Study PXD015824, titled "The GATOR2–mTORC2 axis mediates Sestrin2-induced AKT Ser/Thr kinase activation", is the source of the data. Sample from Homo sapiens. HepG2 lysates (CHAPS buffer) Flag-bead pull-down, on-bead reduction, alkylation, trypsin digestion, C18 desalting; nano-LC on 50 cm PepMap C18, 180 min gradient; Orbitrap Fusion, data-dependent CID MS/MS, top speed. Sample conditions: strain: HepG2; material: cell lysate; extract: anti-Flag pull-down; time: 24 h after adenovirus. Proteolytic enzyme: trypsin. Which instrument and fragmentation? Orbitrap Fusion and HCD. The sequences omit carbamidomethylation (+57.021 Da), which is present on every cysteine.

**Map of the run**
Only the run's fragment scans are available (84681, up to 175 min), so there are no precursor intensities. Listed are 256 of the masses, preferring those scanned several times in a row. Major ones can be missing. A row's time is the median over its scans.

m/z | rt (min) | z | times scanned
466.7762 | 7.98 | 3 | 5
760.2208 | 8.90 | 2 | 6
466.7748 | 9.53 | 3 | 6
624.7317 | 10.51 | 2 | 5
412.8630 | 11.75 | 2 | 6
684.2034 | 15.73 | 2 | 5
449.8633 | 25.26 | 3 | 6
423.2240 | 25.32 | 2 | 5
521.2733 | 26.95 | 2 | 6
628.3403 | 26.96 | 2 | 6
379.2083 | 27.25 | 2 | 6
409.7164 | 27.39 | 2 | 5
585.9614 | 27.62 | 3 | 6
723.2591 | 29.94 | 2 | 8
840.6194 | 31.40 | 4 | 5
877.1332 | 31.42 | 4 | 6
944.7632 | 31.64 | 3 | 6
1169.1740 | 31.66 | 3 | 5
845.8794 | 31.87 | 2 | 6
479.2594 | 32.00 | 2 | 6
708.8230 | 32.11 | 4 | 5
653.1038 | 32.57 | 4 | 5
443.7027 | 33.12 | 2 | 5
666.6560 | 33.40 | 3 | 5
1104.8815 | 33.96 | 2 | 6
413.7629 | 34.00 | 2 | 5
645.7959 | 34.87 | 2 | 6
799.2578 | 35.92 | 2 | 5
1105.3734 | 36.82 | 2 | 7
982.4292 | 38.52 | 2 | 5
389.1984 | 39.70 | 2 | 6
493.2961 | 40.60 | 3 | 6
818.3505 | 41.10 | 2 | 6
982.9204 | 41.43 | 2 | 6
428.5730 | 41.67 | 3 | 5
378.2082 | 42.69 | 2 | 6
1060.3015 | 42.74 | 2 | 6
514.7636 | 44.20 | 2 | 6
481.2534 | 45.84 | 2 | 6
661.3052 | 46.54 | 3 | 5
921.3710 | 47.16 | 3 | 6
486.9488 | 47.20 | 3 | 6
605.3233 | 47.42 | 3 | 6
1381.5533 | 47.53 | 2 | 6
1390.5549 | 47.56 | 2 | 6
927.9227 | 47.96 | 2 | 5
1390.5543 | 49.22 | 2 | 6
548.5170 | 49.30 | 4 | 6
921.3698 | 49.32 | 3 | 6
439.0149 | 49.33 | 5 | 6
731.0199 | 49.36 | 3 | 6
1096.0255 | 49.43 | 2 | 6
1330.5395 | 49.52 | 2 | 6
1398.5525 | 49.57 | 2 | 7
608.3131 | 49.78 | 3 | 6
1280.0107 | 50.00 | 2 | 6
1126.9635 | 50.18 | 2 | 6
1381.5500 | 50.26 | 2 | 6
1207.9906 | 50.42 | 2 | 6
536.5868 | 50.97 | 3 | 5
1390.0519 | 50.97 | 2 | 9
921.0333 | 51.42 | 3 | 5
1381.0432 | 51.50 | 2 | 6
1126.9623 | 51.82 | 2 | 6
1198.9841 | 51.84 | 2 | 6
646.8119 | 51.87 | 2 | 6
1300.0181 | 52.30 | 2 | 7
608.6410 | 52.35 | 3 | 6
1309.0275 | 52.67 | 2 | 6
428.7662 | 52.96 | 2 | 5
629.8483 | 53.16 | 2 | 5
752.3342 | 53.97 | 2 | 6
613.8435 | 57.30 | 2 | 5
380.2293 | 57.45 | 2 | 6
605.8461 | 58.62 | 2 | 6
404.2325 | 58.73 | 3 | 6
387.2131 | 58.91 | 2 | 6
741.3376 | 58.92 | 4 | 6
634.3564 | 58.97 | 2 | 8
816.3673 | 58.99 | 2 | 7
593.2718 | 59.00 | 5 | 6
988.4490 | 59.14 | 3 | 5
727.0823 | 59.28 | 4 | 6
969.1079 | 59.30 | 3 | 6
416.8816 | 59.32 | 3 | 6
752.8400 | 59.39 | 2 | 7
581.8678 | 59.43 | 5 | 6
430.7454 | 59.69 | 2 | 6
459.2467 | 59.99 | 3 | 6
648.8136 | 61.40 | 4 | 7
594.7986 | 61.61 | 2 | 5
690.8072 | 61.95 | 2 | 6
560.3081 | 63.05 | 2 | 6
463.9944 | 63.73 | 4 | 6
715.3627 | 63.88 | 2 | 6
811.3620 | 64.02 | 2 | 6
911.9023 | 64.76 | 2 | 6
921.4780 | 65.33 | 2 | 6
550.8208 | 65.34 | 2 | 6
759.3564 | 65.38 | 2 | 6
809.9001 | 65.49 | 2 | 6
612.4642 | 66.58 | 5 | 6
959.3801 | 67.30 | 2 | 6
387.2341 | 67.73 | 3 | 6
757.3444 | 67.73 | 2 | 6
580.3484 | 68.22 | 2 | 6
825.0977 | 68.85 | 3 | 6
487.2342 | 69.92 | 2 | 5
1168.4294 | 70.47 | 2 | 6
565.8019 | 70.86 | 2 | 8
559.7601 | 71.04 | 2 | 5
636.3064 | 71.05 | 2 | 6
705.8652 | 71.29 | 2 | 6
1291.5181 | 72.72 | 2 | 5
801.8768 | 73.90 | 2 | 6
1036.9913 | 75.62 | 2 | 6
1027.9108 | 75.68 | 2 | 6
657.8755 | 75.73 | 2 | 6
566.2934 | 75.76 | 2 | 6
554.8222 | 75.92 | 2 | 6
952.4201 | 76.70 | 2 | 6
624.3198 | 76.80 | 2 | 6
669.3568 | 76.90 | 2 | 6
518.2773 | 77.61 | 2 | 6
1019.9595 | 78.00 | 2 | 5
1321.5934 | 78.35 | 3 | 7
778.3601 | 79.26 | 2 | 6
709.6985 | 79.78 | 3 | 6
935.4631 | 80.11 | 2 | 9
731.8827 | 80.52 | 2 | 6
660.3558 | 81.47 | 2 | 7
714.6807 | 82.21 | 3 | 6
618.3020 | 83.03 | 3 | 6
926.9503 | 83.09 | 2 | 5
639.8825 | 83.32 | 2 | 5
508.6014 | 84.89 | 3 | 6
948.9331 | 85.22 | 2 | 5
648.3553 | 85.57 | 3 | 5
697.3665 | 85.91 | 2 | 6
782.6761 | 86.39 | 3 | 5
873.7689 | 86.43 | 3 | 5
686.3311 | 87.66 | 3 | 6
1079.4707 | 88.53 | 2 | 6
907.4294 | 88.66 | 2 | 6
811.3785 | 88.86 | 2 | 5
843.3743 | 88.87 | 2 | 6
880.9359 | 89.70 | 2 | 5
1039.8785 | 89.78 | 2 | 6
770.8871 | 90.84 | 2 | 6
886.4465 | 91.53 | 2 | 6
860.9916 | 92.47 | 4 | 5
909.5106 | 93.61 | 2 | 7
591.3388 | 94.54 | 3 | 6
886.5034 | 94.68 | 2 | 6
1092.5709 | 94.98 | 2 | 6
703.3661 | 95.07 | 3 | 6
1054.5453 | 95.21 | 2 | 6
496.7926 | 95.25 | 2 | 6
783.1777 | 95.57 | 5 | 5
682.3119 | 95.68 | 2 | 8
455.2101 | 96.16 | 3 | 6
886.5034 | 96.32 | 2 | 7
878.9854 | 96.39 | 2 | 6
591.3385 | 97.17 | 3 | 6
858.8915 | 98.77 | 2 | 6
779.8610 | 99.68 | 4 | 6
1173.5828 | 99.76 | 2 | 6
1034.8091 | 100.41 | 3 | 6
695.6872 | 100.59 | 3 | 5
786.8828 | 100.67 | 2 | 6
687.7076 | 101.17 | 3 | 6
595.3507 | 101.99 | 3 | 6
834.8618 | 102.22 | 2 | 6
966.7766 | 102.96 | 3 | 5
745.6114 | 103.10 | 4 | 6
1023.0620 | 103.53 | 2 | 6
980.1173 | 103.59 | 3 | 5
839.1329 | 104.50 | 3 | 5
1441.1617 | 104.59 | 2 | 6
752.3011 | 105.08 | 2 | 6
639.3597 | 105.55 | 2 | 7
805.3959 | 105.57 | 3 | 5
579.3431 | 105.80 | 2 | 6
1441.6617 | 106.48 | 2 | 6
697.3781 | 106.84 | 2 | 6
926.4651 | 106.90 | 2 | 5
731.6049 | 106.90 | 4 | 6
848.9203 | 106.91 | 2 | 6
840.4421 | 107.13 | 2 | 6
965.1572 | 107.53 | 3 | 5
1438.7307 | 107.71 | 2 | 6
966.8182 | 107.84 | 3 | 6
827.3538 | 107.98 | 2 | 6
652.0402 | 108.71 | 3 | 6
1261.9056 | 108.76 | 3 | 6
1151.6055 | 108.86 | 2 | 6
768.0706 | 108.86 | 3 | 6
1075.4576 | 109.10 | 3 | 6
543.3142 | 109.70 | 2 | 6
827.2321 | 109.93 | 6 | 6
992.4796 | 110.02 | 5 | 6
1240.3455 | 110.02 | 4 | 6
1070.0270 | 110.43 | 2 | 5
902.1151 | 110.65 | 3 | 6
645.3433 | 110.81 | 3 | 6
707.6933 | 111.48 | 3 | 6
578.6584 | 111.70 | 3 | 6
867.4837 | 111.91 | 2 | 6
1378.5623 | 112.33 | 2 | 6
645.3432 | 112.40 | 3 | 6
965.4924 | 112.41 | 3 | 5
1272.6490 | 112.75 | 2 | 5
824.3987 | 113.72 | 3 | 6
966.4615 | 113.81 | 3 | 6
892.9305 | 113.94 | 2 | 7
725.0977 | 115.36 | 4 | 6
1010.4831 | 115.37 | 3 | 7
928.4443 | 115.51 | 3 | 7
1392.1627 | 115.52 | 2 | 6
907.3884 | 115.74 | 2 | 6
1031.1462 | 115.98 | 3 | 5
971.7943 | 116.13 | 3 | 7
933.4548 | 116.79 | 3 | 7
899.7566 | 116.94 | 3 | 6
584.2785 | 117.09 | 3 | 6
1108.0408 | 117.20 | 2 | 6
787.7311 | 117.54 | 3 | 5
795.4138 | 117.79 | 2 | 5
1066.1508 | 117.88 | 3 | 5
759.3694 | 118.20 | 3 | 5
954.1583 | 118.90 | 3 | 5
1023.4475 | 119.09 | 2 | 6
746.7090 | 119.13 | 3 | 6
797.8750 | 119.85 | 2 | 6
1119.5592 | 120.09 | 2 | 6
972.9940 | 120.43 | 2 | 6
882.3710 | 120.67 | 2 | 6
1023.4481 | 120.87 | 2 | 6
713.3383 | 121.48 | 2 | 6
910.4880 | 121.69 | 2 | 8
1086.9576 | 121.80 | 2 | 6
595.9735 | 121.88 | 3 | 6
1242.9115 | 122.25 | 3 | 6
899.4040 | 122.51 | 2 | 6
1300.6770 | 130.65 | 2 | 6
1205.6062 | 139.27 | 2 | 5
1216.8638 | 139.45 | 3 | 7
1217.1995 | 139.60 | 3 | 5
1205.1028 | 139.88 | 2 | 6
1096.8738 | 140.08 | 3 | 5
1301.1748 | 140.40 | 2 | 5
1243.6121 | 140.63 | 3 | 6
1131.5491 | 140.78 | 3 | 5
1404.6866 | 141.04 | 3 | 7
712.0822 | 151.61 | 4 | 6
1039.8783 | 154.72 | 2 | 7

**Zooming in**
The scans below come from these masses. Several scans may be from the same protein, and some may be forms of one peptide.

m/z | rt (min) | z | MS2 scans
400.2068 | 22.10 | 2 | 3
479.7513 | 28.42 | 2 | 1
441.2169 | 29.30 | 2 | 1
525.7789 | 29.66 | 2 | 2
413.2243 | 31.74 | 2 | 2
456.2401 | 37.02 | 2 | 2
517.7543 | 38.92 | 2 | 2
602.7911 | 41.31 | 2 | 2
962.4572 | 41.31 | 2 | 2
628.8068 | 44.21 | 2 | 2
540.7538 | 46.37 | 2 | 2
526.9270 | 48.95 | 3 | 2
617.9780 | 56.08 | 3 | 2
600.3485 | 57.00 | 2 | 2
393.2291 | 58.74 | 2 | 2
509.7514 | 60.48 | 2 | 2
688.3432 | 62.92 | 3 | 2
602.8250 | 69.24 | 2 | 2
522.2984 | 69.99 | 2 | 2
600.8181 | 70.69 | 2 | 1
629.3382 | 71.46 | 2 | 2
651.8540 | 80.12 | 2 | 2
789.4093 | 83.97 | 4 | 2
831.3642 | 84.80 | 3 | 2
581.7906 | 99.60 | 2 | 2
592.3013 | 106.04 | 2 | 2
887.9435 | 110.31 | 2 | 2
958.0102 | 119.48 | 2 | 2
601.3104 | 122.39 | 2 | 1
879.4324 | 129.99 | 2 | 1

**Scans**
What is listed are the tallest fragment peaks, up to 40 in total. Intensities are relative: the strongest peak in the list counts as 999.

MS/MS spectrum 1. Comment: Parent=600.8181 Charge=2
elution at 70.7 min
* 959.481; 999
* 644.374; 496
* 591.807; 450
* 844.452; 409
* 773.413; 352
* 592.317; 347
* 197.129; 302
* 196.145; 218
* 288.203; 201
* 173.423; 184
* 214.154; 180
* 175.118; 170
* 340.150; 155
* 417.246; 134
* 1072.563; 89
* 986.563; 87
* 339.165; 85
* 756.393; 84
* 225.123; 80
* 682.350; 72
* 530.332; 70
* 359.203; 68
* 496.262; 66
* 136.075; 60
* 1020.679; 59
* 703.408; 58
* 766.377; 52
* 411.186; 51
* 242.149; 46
Fragment matches: 175.118 = y1, 288.203 = y2, 417.246 = y3, 530.332 = y4, 644.374 = y5, 773.413 = y6, 844.452 = y7, 959.481 = y8, 1072.563 = y9, 242.149 = b2, 756.393 = y6-NH3, 225.123 = b2-NH3, 339.165 = b3-H2O, 340.150 = b3-NH3, 411.186 = b4-NH3, 766.377 = b7-H2O, 214.154 = a2, 591.807 = precursor-H2O^2
Interpretation: QLDAENLELR
Posterior probability: 0.90
From: Protein Daple (CCDC88C, Q9P219)

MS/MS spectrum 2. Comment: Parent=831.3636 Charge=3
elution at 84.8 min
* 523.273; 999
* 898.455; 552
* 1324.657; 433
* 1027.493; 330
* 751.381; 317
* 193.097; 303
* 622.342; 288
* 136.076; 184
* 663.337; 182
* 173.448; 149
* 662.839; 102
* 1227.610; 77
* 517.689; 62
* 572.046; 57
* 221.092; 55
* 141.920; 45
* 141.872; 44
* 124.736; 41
Fragment matches: 523.273 = y4, 622.342 = y5, 751.381 = y6, 898.455 = y7, 1027.493 = y8, 1227.610 = y10, 1324.657 = y11, 662.839 = y11^2, 221.092 = b2, 193.097 = a2, 136.076 = immonium Y
Interpretation: GYNSDDNLCEPSLEFEVPNHR
Posterior probability: 0.90
From: Protein Daple (CCDC88C, Q9P219)

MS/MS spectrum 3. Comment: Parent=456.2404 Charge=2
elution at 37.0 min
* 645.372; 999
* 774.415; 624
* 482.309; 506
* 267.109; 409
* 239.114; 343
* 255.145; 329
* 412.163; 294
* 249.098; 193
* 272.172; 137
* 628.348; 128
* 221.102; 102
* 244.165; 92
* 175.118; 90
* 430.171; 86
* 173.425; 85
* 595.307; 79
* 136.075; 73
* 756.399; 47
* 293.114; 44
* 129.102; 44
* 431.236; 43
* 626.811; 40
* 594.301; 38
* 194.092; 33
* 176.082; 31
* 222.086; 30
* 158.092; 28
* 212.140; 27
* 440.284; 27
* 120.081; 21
Fragment matches: 175.118 = y1, 272.172 = y2, 482.309 = y4, 645.372 = y5, 774.415 = y6, 267.109 = b2, 430.171 = b3, 158.092 = y1-NH3, 255.145 = y2-NH3, 628.348 = y5-NH3, 756.399 = y6-H2O, 249.098 = b2-H2O, 412.163 = b3-H2O, 239.114 = a2, 293.114 = internal-EY, 136.075 = immonium Y
Interpretation: HEYPLPR
Posterior probability: 0.99
From: Protein Daple (CCDC88C, Q9P219)

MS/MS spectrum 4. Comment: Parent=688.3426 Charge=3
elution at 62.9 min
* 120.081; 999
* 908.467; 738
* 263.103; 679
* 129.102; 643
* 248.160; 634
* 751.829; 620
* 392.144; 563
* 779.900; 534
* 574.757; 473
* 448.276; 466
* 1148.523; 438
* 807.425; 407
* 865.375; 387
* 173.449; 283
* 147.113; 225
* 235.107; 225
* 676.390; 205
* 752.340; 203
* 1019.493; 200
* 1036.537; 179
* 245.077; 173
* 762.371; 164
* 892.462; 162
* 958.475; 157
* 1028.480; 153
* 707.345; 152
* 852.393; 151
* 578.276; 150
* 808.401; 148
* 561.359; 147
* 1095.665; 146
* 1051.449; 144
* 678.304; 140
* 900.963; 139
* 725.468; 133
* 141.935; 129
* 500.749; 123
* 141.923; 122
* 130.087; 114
Fragment matches: 147.113 = y1, 248.160 = y2, 448.276 = y4, 561.359 = y5, 676.390 = y6, 807.425 = y7, 908.467 = y8, 1036.537 = y9, 779.900 = y13^2, 900.963 = y15^2, 958.475 = y16^2, 263.103 = b2, 392.144 = b3, 762.371 = b6, 578.276 = b9^2, 751.829 = b12^2, 129.102 = y1-H2O, 130.087 = y1-NH3, 1019.493 = y9-NH3, 707.345 = y12-NH3^2, 892.462 = y15-NH3^2, 235.107 = a2, 245.077 = internal-DE, 120.081 = immonium F
Interpretation: FDELKEQHQTMDISLTK
Posterior probability: 0.99
From: Protein Daple (CCDC88C, Q9P219)

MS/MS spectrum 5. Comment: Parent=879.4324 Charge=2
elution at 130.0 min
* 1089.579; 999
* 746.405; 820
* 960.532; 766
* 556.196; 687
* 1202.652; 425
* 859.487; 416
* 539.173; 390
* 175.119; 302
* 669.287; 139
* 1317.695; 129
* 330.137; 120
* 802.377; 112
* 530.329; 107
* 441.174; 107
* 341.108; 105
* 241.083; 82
Fragment matches: 175.119 = y1, 530.329 = y4, 746.405 = y6, 859.487 = y7, 960.532 = y8, 1089.579 = y9, 1202.652 = y10, 1317.695 = y11, 441.174 = b4, 556.196 = b5, 669.287 = b6, 539.173 = b5-NH3
Interpretation: [Gln->pyro-Glu]-QSNQDLETLSEELIR
Posterior probability: 0.99
From: Protein Daple (CCDC88C, Q9P219)

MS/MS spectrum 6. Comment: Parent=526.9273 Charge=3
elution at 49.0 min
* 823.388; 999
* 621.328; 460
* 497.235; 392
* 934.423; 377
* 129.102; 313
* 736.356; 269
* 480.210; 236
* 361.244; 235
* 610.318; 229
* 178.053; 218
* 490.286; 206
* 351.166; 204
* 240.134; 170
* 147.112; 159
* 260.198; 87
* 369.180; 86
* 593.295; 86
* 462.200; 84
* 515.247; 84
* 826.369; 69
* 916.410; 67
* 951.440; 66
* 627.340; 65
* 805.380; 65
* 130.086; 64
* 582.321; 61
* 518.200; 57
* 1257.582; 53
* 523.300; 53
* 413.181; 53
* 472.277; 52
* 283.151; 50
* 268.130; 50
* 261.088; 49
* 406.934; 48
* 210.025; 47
Fragment matches: 147.112 = y1, 260.198 = y2, 361.244 = y3, 490.286 = y4, 621.328 = y5, 736.356 = y6, 823.388 = y7, 951.440 = y8, 515.247 = b4, 129.102 = y1-H2O, 130.086 = y1-NH3, 472.277 = y4-H2O, 805.380 = y7-H2O, 934.423 = y8-NH3, 240.134 = b2-H2O, 369.180 = b3-H2O, 497.235 = b4-H2O, 610.318 = b5-H2O
Interpretation: EKEQLQSDMETLK
Posterior probability: 0.99
From: Protein Daple (CCDC88C, Q9P219)

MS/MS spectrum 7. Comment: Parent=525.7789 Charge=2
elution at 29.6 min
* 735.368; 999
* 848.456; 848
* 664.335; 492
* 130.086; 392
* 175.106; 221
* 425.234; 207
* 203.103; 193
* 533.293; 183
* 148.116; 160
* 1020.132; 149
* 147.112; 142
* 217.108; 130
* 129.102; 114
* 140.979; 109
Fragment matches: 147.112 = y1, 533.293 = y4, 664.335 = y5, 735.368 = y6, 848.456 = y7, 203.103 = b2, 129.102 = y1-H2O, 130.086 = y1-NH3, 175.106 = a2
Interpretation: TTLAMKEEK
Posterior probability: 0.99
From: Protein Daple (CCDC88C, Q9P219)

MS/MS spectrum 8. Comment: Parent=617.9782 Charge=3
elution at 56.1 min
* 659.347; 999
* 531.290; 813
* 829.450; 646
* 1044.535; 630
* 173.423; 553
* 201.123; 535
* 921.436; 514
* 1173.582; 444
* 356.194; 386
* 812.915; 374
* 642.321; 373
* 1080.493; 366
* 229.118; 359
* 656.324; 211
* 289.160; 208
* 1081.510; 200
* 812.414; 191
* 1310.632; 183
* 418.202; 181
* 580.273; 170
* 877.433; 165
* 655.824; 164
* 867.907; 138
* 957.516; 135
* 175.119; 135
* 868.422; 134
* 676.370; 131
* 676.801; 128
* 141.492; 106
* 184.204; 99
Fragment matches: 175.119 = y1, 289.160 = y2, 418.202 = y3, 531.290 = y4, 659.347 = y5, 829.450 = y7, 957.516 = y8, 1044.535 = y9, 1173.582 = y10, 1310.632 = y11, 655.824 = y11^2, 812.414 = y14^2, 229.118 = b2, 1080.493 = b10, 642.321 = y5-NH3, 867.907 = y15-H2O^2, 868.422 = y15-NH3^2, 201.123 = a2, 656.324 = y11^2 M+1, 812.915 = y14^2 M+1
Interpretation: VEALEHESQGLQLENR
Posterior probability: 0.99
From: Protein Daple (CCDC88C, Q9P219)

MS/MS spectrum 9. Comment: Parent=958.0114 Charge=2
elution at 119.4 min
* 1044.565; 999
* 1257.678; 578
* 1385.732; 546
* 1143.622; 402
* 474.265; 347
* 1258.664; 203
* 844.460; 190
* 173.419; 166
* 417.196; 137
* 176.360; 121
Fragment matches: 474.265 = y4, 1044.565 = y9, 1143.622 = y10, 1257.678 = y11, 1385.732 = y12, 417.196 = b4
Interpretation: SLDTLQNVSLQLEGLER
Posterior probability: 0.90
From: Protein Daple (CCDC88C, Q9P219)

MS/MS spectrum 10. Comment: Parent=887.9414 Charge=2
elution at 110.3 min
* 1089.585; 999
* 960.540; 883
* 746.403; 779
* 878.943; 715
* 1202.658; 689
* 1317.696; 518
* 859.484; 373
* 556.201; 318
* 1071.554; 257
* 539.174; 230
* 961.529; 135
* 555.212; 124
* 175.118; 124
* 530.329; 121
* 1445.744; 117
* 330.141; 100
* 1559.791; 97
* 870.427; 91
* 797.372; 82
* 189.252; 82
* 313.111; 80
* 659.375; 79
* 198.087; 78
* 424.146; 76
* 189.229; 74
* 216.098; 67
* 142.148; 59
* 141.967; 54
Against scan 5, the neutral mass is about 17.02 Da heavier. The peaks in common include that scan's y1, y4, y6, y7, y8, y9, y10 and y11.
Fragment matches: 175.118 = y1, 530.329 = y4, 659.375 = y5, 746.403 = y6, 859.484 = y7, 960.540 = y8, 1089.585 = y9, 1202.658 = y10, 1317.696 = y11, 1445.744 = y12, 1559.791 = y13, 216.098 = b2, 330.141 = b3, 1071.554 = y9-H2O, 198.087 = b2-H2O, 313.111 = b3-NH3, 555.212 = b5-H2O, 556.201 = b5-NH3, 878.943 = precursor-H2O^2
Interpretation: QSNQDLETLSEELIR
Posterior probability: 0.99
From: Protein Daple (CCDC88C, Q9P219)

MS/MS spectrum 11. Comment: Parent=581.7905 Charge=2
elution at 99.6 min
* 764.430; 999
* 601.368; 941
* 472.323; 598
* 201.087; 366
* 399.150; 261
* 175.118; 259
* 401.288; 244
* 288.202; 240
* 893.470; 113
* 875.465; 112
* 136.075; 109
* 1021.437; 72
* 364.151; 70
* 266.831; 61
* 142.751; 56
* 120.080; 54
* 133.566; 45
Fragment matches: 175.118 = y1, 288.202 = y2, 401.288 = y3, 472.323 = y4, 601.368 = y5, 764.430 = y6, 893.470 = y7, 399.150 = b4, 875.465 = y7-H2O, 201.087 = internal-AE, 364.151 = internal-AEY, 136.075 = immonium Y
Interpretation: [Gln->pyro-Glu]-QSAEYEALIR
Posterior probability: 0.99
From: Protein Daple (CCDC88C, Q9P219)

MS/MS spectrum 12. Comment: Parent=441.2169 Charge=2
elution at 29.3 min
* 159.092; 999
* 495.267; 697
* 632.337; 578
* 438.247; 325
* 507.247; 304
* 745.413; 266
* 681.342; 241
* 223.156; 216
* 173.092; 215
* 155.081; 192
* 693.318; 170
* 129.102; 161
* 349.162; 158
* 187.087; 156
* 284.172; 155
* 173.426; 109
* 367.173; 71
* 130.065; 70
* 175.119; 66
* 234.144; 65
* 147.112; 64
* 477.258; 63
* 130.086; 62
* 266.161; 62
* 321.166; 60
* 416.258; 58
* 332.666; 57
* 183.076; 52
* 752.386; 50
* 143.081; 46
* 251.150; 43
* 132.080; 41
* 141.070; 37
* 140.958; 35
Fragment matches: 147.112 = y1, 284.172 = y2, 438.247 = y4, 495.267 = y5, 681.342 = y6, 752.386 = y7, 129.102 = y1-H2O, 130.086 = y1-NH3, 266.161 = y2-H2O, 332.666 = y6-NH3^2, 183.076 = b2-H2O, 173.092 = a2, 155.081 = internal-GP, 349.162 = internal-GPGH, 159.092 = immonium W
Interpretation: EAWGPGHK
Posterior probability: 0.99
From: Protein Daple (CCDC88C, Q9P219)

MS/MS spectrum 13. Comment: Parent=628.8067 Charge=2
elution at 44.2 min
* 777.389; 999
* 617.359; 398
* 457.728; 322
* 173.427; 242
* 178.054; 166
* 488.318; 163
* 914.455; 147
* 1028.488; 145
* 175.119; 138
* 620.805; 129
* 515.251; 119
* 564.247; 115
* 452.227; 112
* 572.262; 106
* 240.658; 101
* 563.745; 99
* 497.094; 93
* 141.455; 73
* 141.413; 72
Fragment matches: 175.119 = y1, 488.318 = y4, 617.359 = y5, 777.389 = y6, 914.455 = y7, 457.728 = y7^2, 1028.488 = y8, 572.262 = y9^2, 563.745 = y9-NH3^2, 564.247 = y9-NH3^2 M+1
Interpretation: LDNHCELLSR
Posterior probability: 0.99
From: Protein Daple (CCDC88C, Q9P219)

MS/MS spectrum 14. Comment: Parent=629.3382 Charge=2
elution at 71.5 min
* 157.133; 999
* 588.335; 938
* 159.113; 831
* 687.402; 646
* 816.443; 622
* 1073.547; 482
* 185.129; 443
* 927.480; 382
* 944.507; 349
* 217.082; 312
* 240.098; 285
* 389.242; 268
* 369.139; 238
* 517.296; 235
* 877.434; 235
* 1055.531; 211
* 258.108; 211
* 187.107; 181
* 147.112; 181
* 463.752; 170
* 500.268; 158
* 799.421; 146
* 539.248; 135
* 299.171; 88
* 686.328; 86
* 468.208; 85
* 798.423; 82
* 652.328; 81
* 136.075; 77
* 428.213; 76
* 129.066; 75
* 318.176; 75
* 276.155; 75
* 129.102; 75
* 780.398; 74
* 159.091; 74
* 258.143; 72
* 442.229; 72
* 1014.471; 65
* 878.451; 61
Fragment matches: 147.112 = y1, 276.155 = y2, 389.242 = y3, 517.296 = y4, 588.335 = y5, 687.402 = y6, 816.443 = y7, 944.507 = y8, 1073.547 = y9, 185.129 = b2, 442.229 = b4, 129.102 = y1-H2O, 258.143 = y2-H2O, 500.268 = y4-NH3, 798.423 = y7-H2O, 799.421 = y7-NH3, 927.480 = y8-NH3, 463.752 = y8-H2O^2, 1055.531 = y9-H2O, 652.328 = b6-H2O, 157.133 = a2, 240.098 = internal-EQ-H2O, 258.108 = internal-EQ, 299.171 = internal-VAQ, 428.213 = internal-QEVA
Interpretation: ALEQEVAQLEK
Posterior probability: 0.99
From: Protein Daple (CCDC88C, Q9P219)

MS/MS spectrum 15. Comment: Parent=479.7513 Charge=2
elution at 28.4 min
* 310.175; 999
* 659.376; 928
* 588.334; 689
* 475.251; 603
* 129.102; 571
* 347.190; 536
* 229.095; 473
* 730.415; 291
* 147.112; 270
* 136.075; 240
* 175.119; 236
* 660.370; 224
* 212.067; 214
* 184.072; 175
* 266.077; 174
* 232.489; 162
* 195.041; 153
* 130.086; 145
Fragment matches: 147.112 = y1, 347.190 = y3, 475.251 = y4, 588.334 = y5, 659.376 = y6, 730.415 = y7, 229.095 = b2, 129.102 = y1-H2O, 130.086 = y1-NH3, 212.067 = b2-NH3
Interpretation: NNAALQAEK
Posterior probability: 0.99
From: Protein Daple (CCDC88C, Q9P219)

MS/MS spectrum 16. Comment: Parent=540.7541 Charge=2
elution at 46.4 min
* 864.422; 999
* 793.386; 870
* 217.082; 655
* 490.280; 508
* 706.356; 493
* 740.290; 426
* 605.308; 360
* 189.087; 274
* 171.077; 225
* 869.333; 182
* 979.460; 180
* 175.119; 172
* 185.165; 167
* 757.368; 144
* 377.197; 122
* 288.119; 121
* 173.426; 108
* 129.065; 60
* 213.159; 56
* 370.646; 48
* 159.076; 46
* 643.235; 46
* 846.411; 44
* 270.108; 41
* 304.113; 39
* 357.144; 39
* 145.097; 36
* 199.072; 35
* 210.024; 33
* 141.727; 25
Fragment matches: 175.119 = y1, 377.197 = y3, 490.280 = y4, 605.308 = y5, 706.356 = y6, 793.386 = y7, 864.422 = y8, 217.082 = b2, 288.119 = b3, 846.411 = y8-H2O, 199.072 = b2-H2O, 270.108 = b3-H2O, 357.144 = b4-H2O, 189.087 = a2, 159.076 = internal-AS, 304.113 = internal-STD
Interpretation: TDASTDLAMR
Posterior probability: 0.99
From: Protein Daple (CCDC88C, Q9P219)

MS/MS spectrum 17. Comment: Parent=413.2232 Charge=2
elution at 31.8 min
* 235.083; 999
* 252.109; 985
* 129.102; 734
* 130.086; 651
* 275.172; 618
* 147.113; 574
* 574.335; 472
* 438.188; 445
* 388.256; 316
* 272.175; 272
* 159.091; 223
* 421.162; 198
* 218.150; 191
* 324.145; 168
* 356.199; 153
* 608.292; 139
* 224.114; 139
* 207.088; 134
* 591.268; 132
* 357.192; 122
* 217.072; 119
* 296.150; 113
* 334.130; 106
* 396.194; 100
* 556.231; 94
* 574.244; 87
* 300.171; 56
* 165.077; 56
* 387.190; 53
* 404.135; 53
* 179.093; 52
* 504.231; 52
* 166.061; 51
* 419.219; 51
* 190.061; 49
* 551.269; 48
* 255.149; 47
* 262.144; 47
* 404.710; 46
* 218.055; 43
Fragment matches: 147.113 = y1, 218.150 = y2, 275.172 = y3, 388.256 = y4, 574.335 = y5, 356.199 = y6^2, 252.109 = b2, 438.188 = b3, 551.269 = b4, 608.292 = b5, 129.102 = y1-H2O, 130.086 = y1-NH3, 235.083 = b2-NH3, 421.162 = b3-NH3, 591.268 = b5-NH3, 224.114 = a2, 404.710 = precursor-NH3^2, 272.175 = internal-WI-CO, 296.150 = internal-HW-CO, 300.171 = internal-WI, 324.145 = internal-HW, 357.192 = internal-WIG, 159.091 = immonium W
Interpretation: NHWIGAK
Posterior probability: 0.99
From: Protein Daple (CCDC88C, Q9P219)

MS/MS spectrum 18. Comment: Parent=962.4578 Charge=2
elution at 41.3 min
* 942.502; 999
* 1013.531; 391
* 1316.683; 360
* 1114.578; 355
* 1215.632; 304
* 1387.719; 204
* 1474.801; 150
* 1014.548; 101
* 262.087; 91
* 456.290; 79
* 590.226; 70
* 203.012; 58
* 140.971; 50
Fragment matches: 456.290 = y4, 942.502 = y9, 1013.531 = y10, 1114.578 = y11, 1215.632 = y12, 1316.683 = y13, 1387.719 = y14, 262.087 = b2, 590.226 = b6-H2O
Interpretation: TCSTSATTTAPSNSTPIAR
Posterior probability: 0.90
From: Protein Daple (CCDC88C, Q9P219)

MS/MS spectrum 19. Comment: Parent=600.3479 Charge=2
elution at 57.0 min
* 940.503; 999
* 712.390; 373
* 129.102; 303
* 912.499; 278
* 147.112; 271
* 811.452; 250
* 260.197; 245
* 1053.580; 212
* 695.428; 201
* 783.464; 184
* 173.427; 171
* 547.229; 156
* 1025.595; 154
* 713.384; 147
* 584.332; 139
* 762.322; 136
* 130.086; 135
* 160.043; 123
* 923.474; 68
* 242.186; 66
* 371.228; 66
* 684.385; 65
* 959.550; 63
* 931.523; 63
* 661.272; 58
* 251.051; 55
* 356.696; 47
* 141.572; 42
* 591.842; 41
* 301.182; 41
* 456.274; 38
Fragment matches: 147.112 = y1, 260.197 = y2, 456.274 = b3, 584.332 = b4, 712.390 = b5, 356.696 = b5^2, 811.452 = b6, 940.503 = b7, 1053.580 = b8, 129.102 = y1-H2O, 130.086 = y1-NH3, 242.186 = y2-H2O, 371.228 = y3-H2O, 912.499 = y7-H2O, 1025.595 = y8-H2O, 923.474 = b7-NH3, 783.464 = a6, 591.842 = precursor-NH3^2
Interpretation: RLWQQVELK
Posterior probability: 0.99
From: Protein Daple (CCDC88C, Q9P219)

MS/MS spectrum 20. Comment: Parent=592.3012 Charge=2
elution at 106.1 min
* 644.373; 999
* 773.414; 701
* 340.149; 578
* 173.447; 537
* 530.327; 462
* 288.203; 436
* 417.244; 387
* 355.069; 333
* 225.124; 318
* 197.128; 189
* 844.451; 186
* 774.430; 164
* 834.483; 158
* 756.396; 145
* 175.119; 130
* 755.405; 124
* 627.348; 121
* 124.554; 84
Relative to scan 1, this peptide measures about 17.03 Da lighter. Shared peaks include scan 1's y1, y2, y3, y4, y5, y6 and y7.
Fragment matches: 175.119 = y1, 288.203 = y2, 417.244 = y3, 530.327 = y4, 644.373 = y5, 773.414 = y6, 844.451 = y7, 225.124 = b2, 340.149 = b3, 627.348 = y5-NH3, 755.405 = y6-H2O, 197.128 = a2
Interpretation: [Gln->pyro-Glu]-QLDAENLELR
Posterior probability: 0.99
From: Protein Daple (CCDC88C, Q9P219)

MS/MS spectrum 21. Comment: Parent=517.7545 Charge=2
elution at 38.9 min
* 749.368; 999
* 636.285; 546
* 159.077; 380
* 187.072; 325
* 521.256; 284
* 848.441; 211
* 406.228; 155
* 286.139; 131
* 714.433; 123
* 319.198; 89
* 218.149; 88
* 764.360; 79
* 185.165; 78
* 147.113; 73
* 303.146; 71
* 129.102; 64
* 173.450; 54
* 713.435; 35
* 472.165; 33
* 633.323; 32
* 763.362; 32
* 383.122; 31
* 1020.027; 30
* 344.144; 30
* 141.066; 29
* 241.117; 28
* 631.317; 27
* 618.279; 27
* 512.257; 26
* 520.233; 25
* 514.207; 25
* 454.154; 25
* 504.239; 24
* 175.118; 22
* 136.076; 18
Fragment matches: 147.113 = y1, 218.149 = y2, 319.198 = y3, 406.228 = y4, 521.256 = y5, 636.285 = y6, 749.368 = y7, 848.441 = y8, 187.072 = b2, 286.139 = b3, 129.102 = y1-H2O, 618.279 = y6-H2O, 159.077 = a2, 344.144 = internal-LDD
Interpretation: DAVLDDSTAK
Posterior probability: 0.99
From: Protein Daple (CCDC88C, Q9P219)

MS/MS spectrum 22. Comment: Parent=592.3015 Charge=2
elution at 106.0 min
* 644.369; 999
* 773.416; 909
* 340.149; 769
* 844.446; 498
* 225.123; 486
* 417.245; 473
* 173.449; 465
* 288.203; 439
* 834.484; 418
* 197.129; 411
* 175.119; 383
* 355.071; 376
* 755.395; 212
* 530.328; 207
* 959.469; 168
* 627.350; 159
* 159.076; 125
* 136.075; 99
The same precursor as scan 20 and at about the same time. Shared peaks include scan 20's b3, y1, y2, y3, y4, y5, y6 and y7.
Fragment matches: 175.119 = y1, 288.203 = y2, 417.245 = y3, 530.328 = y4, 644.369 = y5, 773.416 = y6, 844.446 = y7, 959.469 = y8, 225.123 = b2, 340.149 = b3, 627.350 = y5-NH3, 755.395 = y6-H2O, 197.129 = a2
Interpretation: [Gln->pyro-Glu]-QLDAENLELR
Posterior probability: 0.99
From: Protein Daple (CCDC88C, Q9P219)

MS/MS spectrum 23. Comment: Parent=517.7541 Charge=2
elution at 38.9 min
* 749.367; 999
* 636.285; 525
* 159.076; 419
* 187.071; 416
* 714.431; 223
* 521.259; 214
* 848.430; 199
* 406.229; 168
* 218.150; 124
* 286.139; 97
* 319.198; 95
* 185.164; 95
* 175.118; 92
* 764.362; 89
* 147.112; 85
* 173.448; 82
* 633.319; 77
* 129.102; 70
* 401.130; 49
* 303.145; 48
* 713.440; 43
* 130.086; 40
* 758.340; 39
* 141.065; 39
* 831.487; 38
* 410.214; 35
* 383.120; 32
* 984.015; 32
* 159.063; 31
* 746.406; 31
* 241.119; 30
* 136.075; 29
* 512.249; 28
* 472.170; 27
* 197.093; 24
The same precursor as scan 21 and at about the same time. Shared peaks include scan 21's y1, y2, y3, y4, y5, y6, y7 and y8.
Fragment matches: 147.112 = y1, 218.150 = y2, 319.198 = y3, 406.229 = y4, 521.259 = y5, 636.285 = y6, 749.367 = y7, 848.430 = y8, 187.071 = b2, 286.139 = b3, 129.102 = y1-H2O, 130.086 = y1-NH3, 159.076 = a2
Interpretation: DAVLDDSTAK
Posterior probability: 0.99
From: Protein Daple (CCDC88C, Q9P219)

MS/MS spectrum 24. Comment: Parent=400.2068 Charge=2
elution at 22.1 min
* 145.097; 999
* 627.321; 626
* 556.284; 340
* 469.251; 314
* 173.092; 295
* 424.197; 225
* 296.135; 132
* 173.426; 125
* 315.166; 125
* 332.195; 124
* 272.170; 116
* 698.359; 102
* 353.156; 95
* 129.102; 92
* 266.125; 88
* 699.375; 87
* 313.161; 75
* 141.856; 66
Fragment matches: 332.195 = y3, 469.251 = y4, 556.284 = y5, 627.321 = y6, 698.359 = y7, 173.092 = b2, 129.102 = y1-H2O, 315.166 = y3-NH3, 145.097 = a2, 266.125 = internal-HQ, 296.135 = internal-ASH, 353.156 = internal-SHQ, 424.197 = internal-ASHQ
Interpretation: TAASHQGK
Posterior probability: 0.99
From: Protein Daple (CCDC88C, Q9P219)

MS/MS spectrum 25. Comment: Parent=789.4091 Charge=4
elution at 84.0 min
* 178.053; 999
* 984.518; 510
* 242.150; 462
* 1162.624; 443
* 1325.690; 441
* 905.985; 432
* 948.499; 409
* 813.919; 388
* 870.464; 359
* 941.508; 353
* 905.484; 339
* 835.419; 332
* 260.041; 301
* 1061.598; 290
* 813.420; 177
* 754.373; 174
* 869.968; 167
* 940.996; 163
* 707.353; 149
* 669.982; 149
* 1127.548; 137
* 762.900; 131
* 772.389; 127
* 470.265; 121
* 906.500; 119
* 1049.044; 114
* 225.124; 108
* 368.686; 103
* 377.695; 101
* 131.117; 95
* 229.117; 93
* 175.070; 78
Fragment matches: 707.353 = y6, 835.419 = y7, 948.499 = y8, 1061.598 = y9, 1162.624 = y10, 1325.690 = y11, 762.900 = y13^2, 813.420 = y14^2, 869.968 = y15^2, 905.484 = y16^2, 940.996 = y17^2, 984.518 = y18^2, 242.150 = b2, 470.265 = b4, 772.389 = b7, 225.124 = b2-NH3, 754.373 = b7-H2O, 175.070 = internal-SS, 229.117 = internal-VE, 905.985 = y16^2 M+1
Interpretation: LQVENSTLSSQSAALTAQYTLLQNHHTAK
Posterior probability: 0.99
From: Protein Daple (CCDC88C, Q9P219)

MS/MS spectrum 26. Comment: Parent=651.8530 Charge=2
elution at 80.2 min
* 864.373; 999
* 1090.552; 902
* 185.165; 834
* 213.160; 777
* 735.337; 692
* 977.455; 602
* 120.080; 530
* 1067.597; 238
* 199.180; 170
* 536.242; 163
Fragment matches: 536.242 = y4, 735.337 = y6, 864.373 = y7, 977.455 = y8, 1090.552 = y9, 213.160 = b2, 185.165 = a2
Interpretation: IVLLEAQMEEK
Posterior probability: 0.99
From: Protein Daple (CCDC88C, Q9P219)

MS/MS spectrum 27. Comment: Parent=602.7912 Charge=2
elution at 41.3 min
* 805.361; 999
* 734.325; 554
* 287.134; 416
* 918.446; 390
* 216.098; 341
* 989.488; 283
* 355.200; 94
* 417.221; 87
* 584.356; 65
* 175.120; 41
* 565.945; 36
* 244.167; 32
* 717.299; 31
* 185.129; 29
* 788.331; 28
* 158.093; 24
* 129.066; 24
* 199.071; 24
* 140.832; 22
Fragment matches: 175.120 = y1, 417.221 = y3, 734.325 = y6, 805.361 = y7, 918.446 = y8, 989.488 = y9, 216.098 = b2, 287.134 = b3, 158.093 = y1-NH3, 717.299 = y6-NH3, 788.331 = y7-NH3, 199.071 = b2-NH3, 185.129 = internal-AL
Interpretation: TNALAMGENQR
Posterior probability: 0.99
From: Protein Daple (CCDC88C, Q9P219)

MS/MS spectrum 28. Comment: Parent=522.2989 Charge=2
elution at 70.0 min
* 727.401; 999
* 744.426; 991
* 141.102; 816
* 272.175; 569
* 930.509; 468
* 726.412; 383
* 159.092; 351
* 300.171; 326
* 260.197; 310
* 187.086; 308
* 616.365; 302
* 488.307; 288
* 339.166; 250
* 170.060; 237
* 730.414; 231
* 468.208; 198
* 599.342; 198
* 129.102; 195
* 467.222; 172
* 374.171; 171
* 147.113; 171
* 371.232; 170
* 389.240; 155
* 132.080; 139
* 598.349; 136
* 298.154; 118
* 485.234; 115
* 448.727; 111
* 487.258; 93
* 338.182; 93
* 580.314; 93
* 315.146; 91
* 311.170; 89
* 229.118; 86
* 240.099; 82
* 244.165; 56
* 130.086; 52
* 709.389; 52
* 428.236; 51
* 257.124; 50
Relative to scan 19, the neutral mass is about 156.10 Da lighter. Recurring here: scan 19's y1 and y2. Moved by the same mass: that scan's b3 to 300.171 (b2 here), b4 to 428.236 (b3 here).
Fragment matches: 147.113 = y1, 260.197 = y2, 389.240 = y3, 488.307 = y4, 616.365 = y5, 744.426 = y6, 930.509 = y7, 300.171 = b2, 428.236 = b3, 129.102 = y1-H2O, 130.086 = y1-NH3, 371.232 = y3-H2O, 598.349 = y5-H2O, 599.342 = y5-NH3, 726.412 = y6-H2O, 727.401 = y6-NH3, 272.175 = a2, 229.118 = internal-VE, 257.124 = internal-QQ, 315.146 = internal-WQ, 485.234 = internal-QQVE, 159.092 = immonium W
Interpretation: LWQQVELK
Posterior probability: 0.99
From: Protein Daple (CCDC88C, Q9P219)

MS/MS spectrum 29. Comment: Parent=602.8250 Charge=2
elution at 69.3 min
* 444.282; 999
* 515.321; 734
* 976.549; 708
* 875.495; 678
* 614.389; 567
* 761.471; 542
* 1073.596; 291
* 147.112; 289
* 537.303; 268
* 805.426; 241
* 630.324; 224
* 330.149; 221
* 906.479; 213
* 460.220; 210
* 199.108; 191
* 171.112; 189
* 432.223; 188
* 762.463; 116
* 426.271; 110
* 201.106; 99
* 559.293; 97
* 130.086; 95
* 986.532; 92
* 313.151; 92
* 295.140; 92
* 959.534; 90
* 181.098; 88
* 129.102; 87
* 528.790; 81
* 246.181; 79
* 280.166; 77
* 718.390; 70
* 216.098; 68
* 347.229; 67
Fragment matches: 147.112 = y1, 246.181 = y2, 347.229 = y3, 444.282 = y4, 515.321 = y5, 614.389 = y6, 875.495 = y8, 976.549 = y9, 1073.596 = y10, 537.303 = y10^2, 330.149 = b3, 129.102 = y1-H2O, 130.086 = y1-NH3, 426.271 = y4-H2O, 528.790 = y10-NH3^2, 201.106 = a2, 171.112 = internal-VA, 181.098 = internal-PT-H2O, 199.108 = internal-PT, 216.098 = internal-TN, 295.140 = internal-PTN-H2O, 313.151 = internal-PTN, 432.223 = internal-NFVA, 460.220 = internal-PTNF, 630.324 = internal-PTNFVA
Interpretation: MPTNFVAPTVK
Posterior probability: 0.99
From: Protein Daple (CCDC88C, Q9P219)

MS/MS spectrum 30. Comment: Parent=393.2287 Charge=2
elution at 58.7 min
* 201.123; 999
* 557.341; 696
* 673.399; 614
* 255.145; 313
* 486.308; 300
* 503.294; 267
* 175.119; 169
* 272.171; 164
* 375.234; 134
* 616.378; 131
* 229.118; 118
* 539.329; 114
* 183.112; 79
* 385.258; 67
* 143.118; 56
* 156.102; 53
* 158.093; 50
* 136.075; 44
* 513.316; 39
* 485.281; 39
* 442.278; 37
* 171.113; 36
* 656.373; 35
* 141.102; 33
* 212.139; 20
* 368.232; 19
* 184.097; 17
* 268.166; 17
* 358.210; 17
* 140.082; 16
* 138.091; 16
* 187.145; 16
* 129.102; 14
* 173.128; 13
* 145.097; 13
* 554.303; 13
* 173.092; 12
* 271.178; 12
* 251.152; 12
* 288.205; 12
Fragment matches: 175.119 = y1, 272.171 = y2, 385.258 = y3, 486.308 = y4, 557.341 = y5, 229.118 = b2, 158.093 = y1-NH3, 255.145 = y2-NH3, 368.232 = y3-NH3, 539.329 = y5-H2O, 201.123 = a2, 145.097 = internal-AT-CO, 173.092 = internal-AT
Interpretation: DLATLPR
Posterior probability: 0.98
From: Protein Daple (CCDC88C, Q9P219)

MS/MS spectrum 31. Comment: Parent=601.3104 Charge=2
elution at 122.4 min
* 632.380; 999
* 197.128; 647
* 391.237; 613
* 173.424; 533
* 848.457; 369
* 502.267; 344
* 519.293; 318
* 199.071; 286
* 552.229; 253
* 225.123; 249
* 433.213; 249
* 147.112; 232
Fragment matches: 147.112 = y1, 391.237 = y3, 519.293 = y4, 632.380 = y5, 848.457 = y7, 225.123 = b2, 502.267 = y4-NH3, 552.229 = b5-H2O, 197.128 = a2
Interpretation: [Gln->pyro-Glu]-QLESELQMLK
Posterior probability: 0.99
From: Protein Daple (CCDC88C, Q9P219)

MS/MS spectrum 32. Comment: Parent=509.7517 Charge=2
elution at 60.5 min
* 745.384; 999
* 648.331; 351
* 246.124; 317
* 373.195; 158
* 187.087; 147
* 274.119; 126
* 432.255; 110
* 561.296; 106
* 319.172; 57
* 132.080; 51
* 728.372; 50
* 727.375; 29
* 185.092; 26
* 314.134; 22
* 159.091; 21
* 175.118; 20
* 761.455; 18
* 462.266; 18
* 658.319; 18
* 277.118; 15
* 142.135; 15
Fragment matches: 175.118 = y1, 319.172 = y3, 432.255 = y4, 561.296 = y5, 648.331 = y6, 745.384 = y7, 373.195 = y7^2, 274.119 = b2, 727.375 = y7-H2O, 246.124 = a2, 185.092 = internal-PS, 314.134 = internal-PSE, 159.091 = immonium W
Interpretation: SWPSELGSR
Posterior probability: 0.99
From: Protein Daple (CCDC88C, Q9P219)

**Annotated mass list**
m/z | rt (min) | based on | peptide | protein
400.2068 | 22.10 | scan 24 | TAASHQGK | CCDC88C
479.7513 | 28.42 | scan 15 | NNAALQAEK | CCDC88C
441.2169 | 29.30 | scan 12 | EAWGPGHK | CCDC88C
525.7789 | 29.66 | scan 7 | TTLAMKEEK | CCDC88C
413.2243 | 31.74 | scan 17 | NHWIGAK | CCDC88C
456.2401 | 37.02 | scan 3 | HEYPLPR | CCDC88C
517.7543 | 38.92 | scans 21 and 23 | DAVLDDSTAK | CCDC88C
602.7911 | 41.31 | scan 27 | TNALAMGENQR | CCDC88C
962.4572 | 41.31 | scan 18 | TCSTSATTTAPSNSTPIAR | CCDC88C
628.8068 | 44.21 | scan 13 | LDNHCELLSR | CCDC88C
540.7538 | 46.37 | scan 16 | TDASTDLAMR | CCDC88C
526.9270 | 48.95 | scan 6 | EKEQLQSDMETLK | CCDC88C
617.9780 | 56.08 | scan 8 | VEALEHESQGLQLENR | CCDC88C
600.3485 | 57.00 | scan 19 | RLWQQVELK | CCDC88C
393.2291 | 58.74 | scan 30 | DLATLPR | CCDC88C
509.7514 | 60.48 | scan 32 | SWPSELGSR | CCDC88C
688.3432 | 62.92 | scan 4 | FDELKEQHQTMDISLTK | CCDC88C
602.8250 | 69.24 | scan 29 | MPTNFVAPTVK | CCDC88C
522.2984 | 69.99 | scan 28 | LWQQVELK | CCDC88C
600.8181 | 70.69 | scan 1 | QLDAENLELR | CCDC88C
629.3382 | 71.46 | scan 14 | ALEQEVAQLEK | CCDC88C
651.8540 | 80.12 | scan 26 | IVLLEAQMEEK | CCDC88C
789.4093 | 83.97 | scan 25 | LQVENSTLSSQSAALTAQYTLLQNHHTAK | CCDC88C
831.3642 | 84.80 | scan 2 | GYNSDDNLCEPSLEFEVPNHR | CCDC88C
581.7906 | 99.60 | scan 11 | [Gln->pyro-Glu]-QSAEYEALIR | CCDC88C
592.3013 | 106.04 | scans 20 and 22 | [Gln->pyro-Glu]-QLDAENLELR | CCDC88C
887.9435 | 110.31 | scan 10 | QSNQDLETLSEELIR | CCDC88C
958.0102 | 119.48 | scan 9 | SLDTLQNVSLQLEGLER | CCDC88C
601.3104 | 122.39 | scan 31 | [Gln->pyro-Glu]-QLESELQMLK | CCDC88C
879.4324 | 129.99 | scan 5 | [Gln->pyro-Glu]-QSNQDLETLSEELIR | CCDC88C

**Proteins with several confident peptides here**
- Scans 1, 2, 3, 4, 5, 6, 7, 8, 9, 10, 11, 12, 13, 14, 15, 16, 17, 18, 19, 20, 21, 22, 23, 24, 25, 26, 27, 28, 29, 30, 31 and 32: 28 peptides of Protein Daple (CCDC88C, Q9P219). These scans cover residues 522-549, 661-676, 681-697, 701-710, 822-832, 843-861, 970-989, 995-1004, 1031-1046, 1065-1073, 1118-1146, 1181-1190, 1243-1253, 1300-1326, 1403-1409, 1500-1537, 1544-1564, 1612-1618, 1631-1637 and 1724-1734 of its 2028 residues.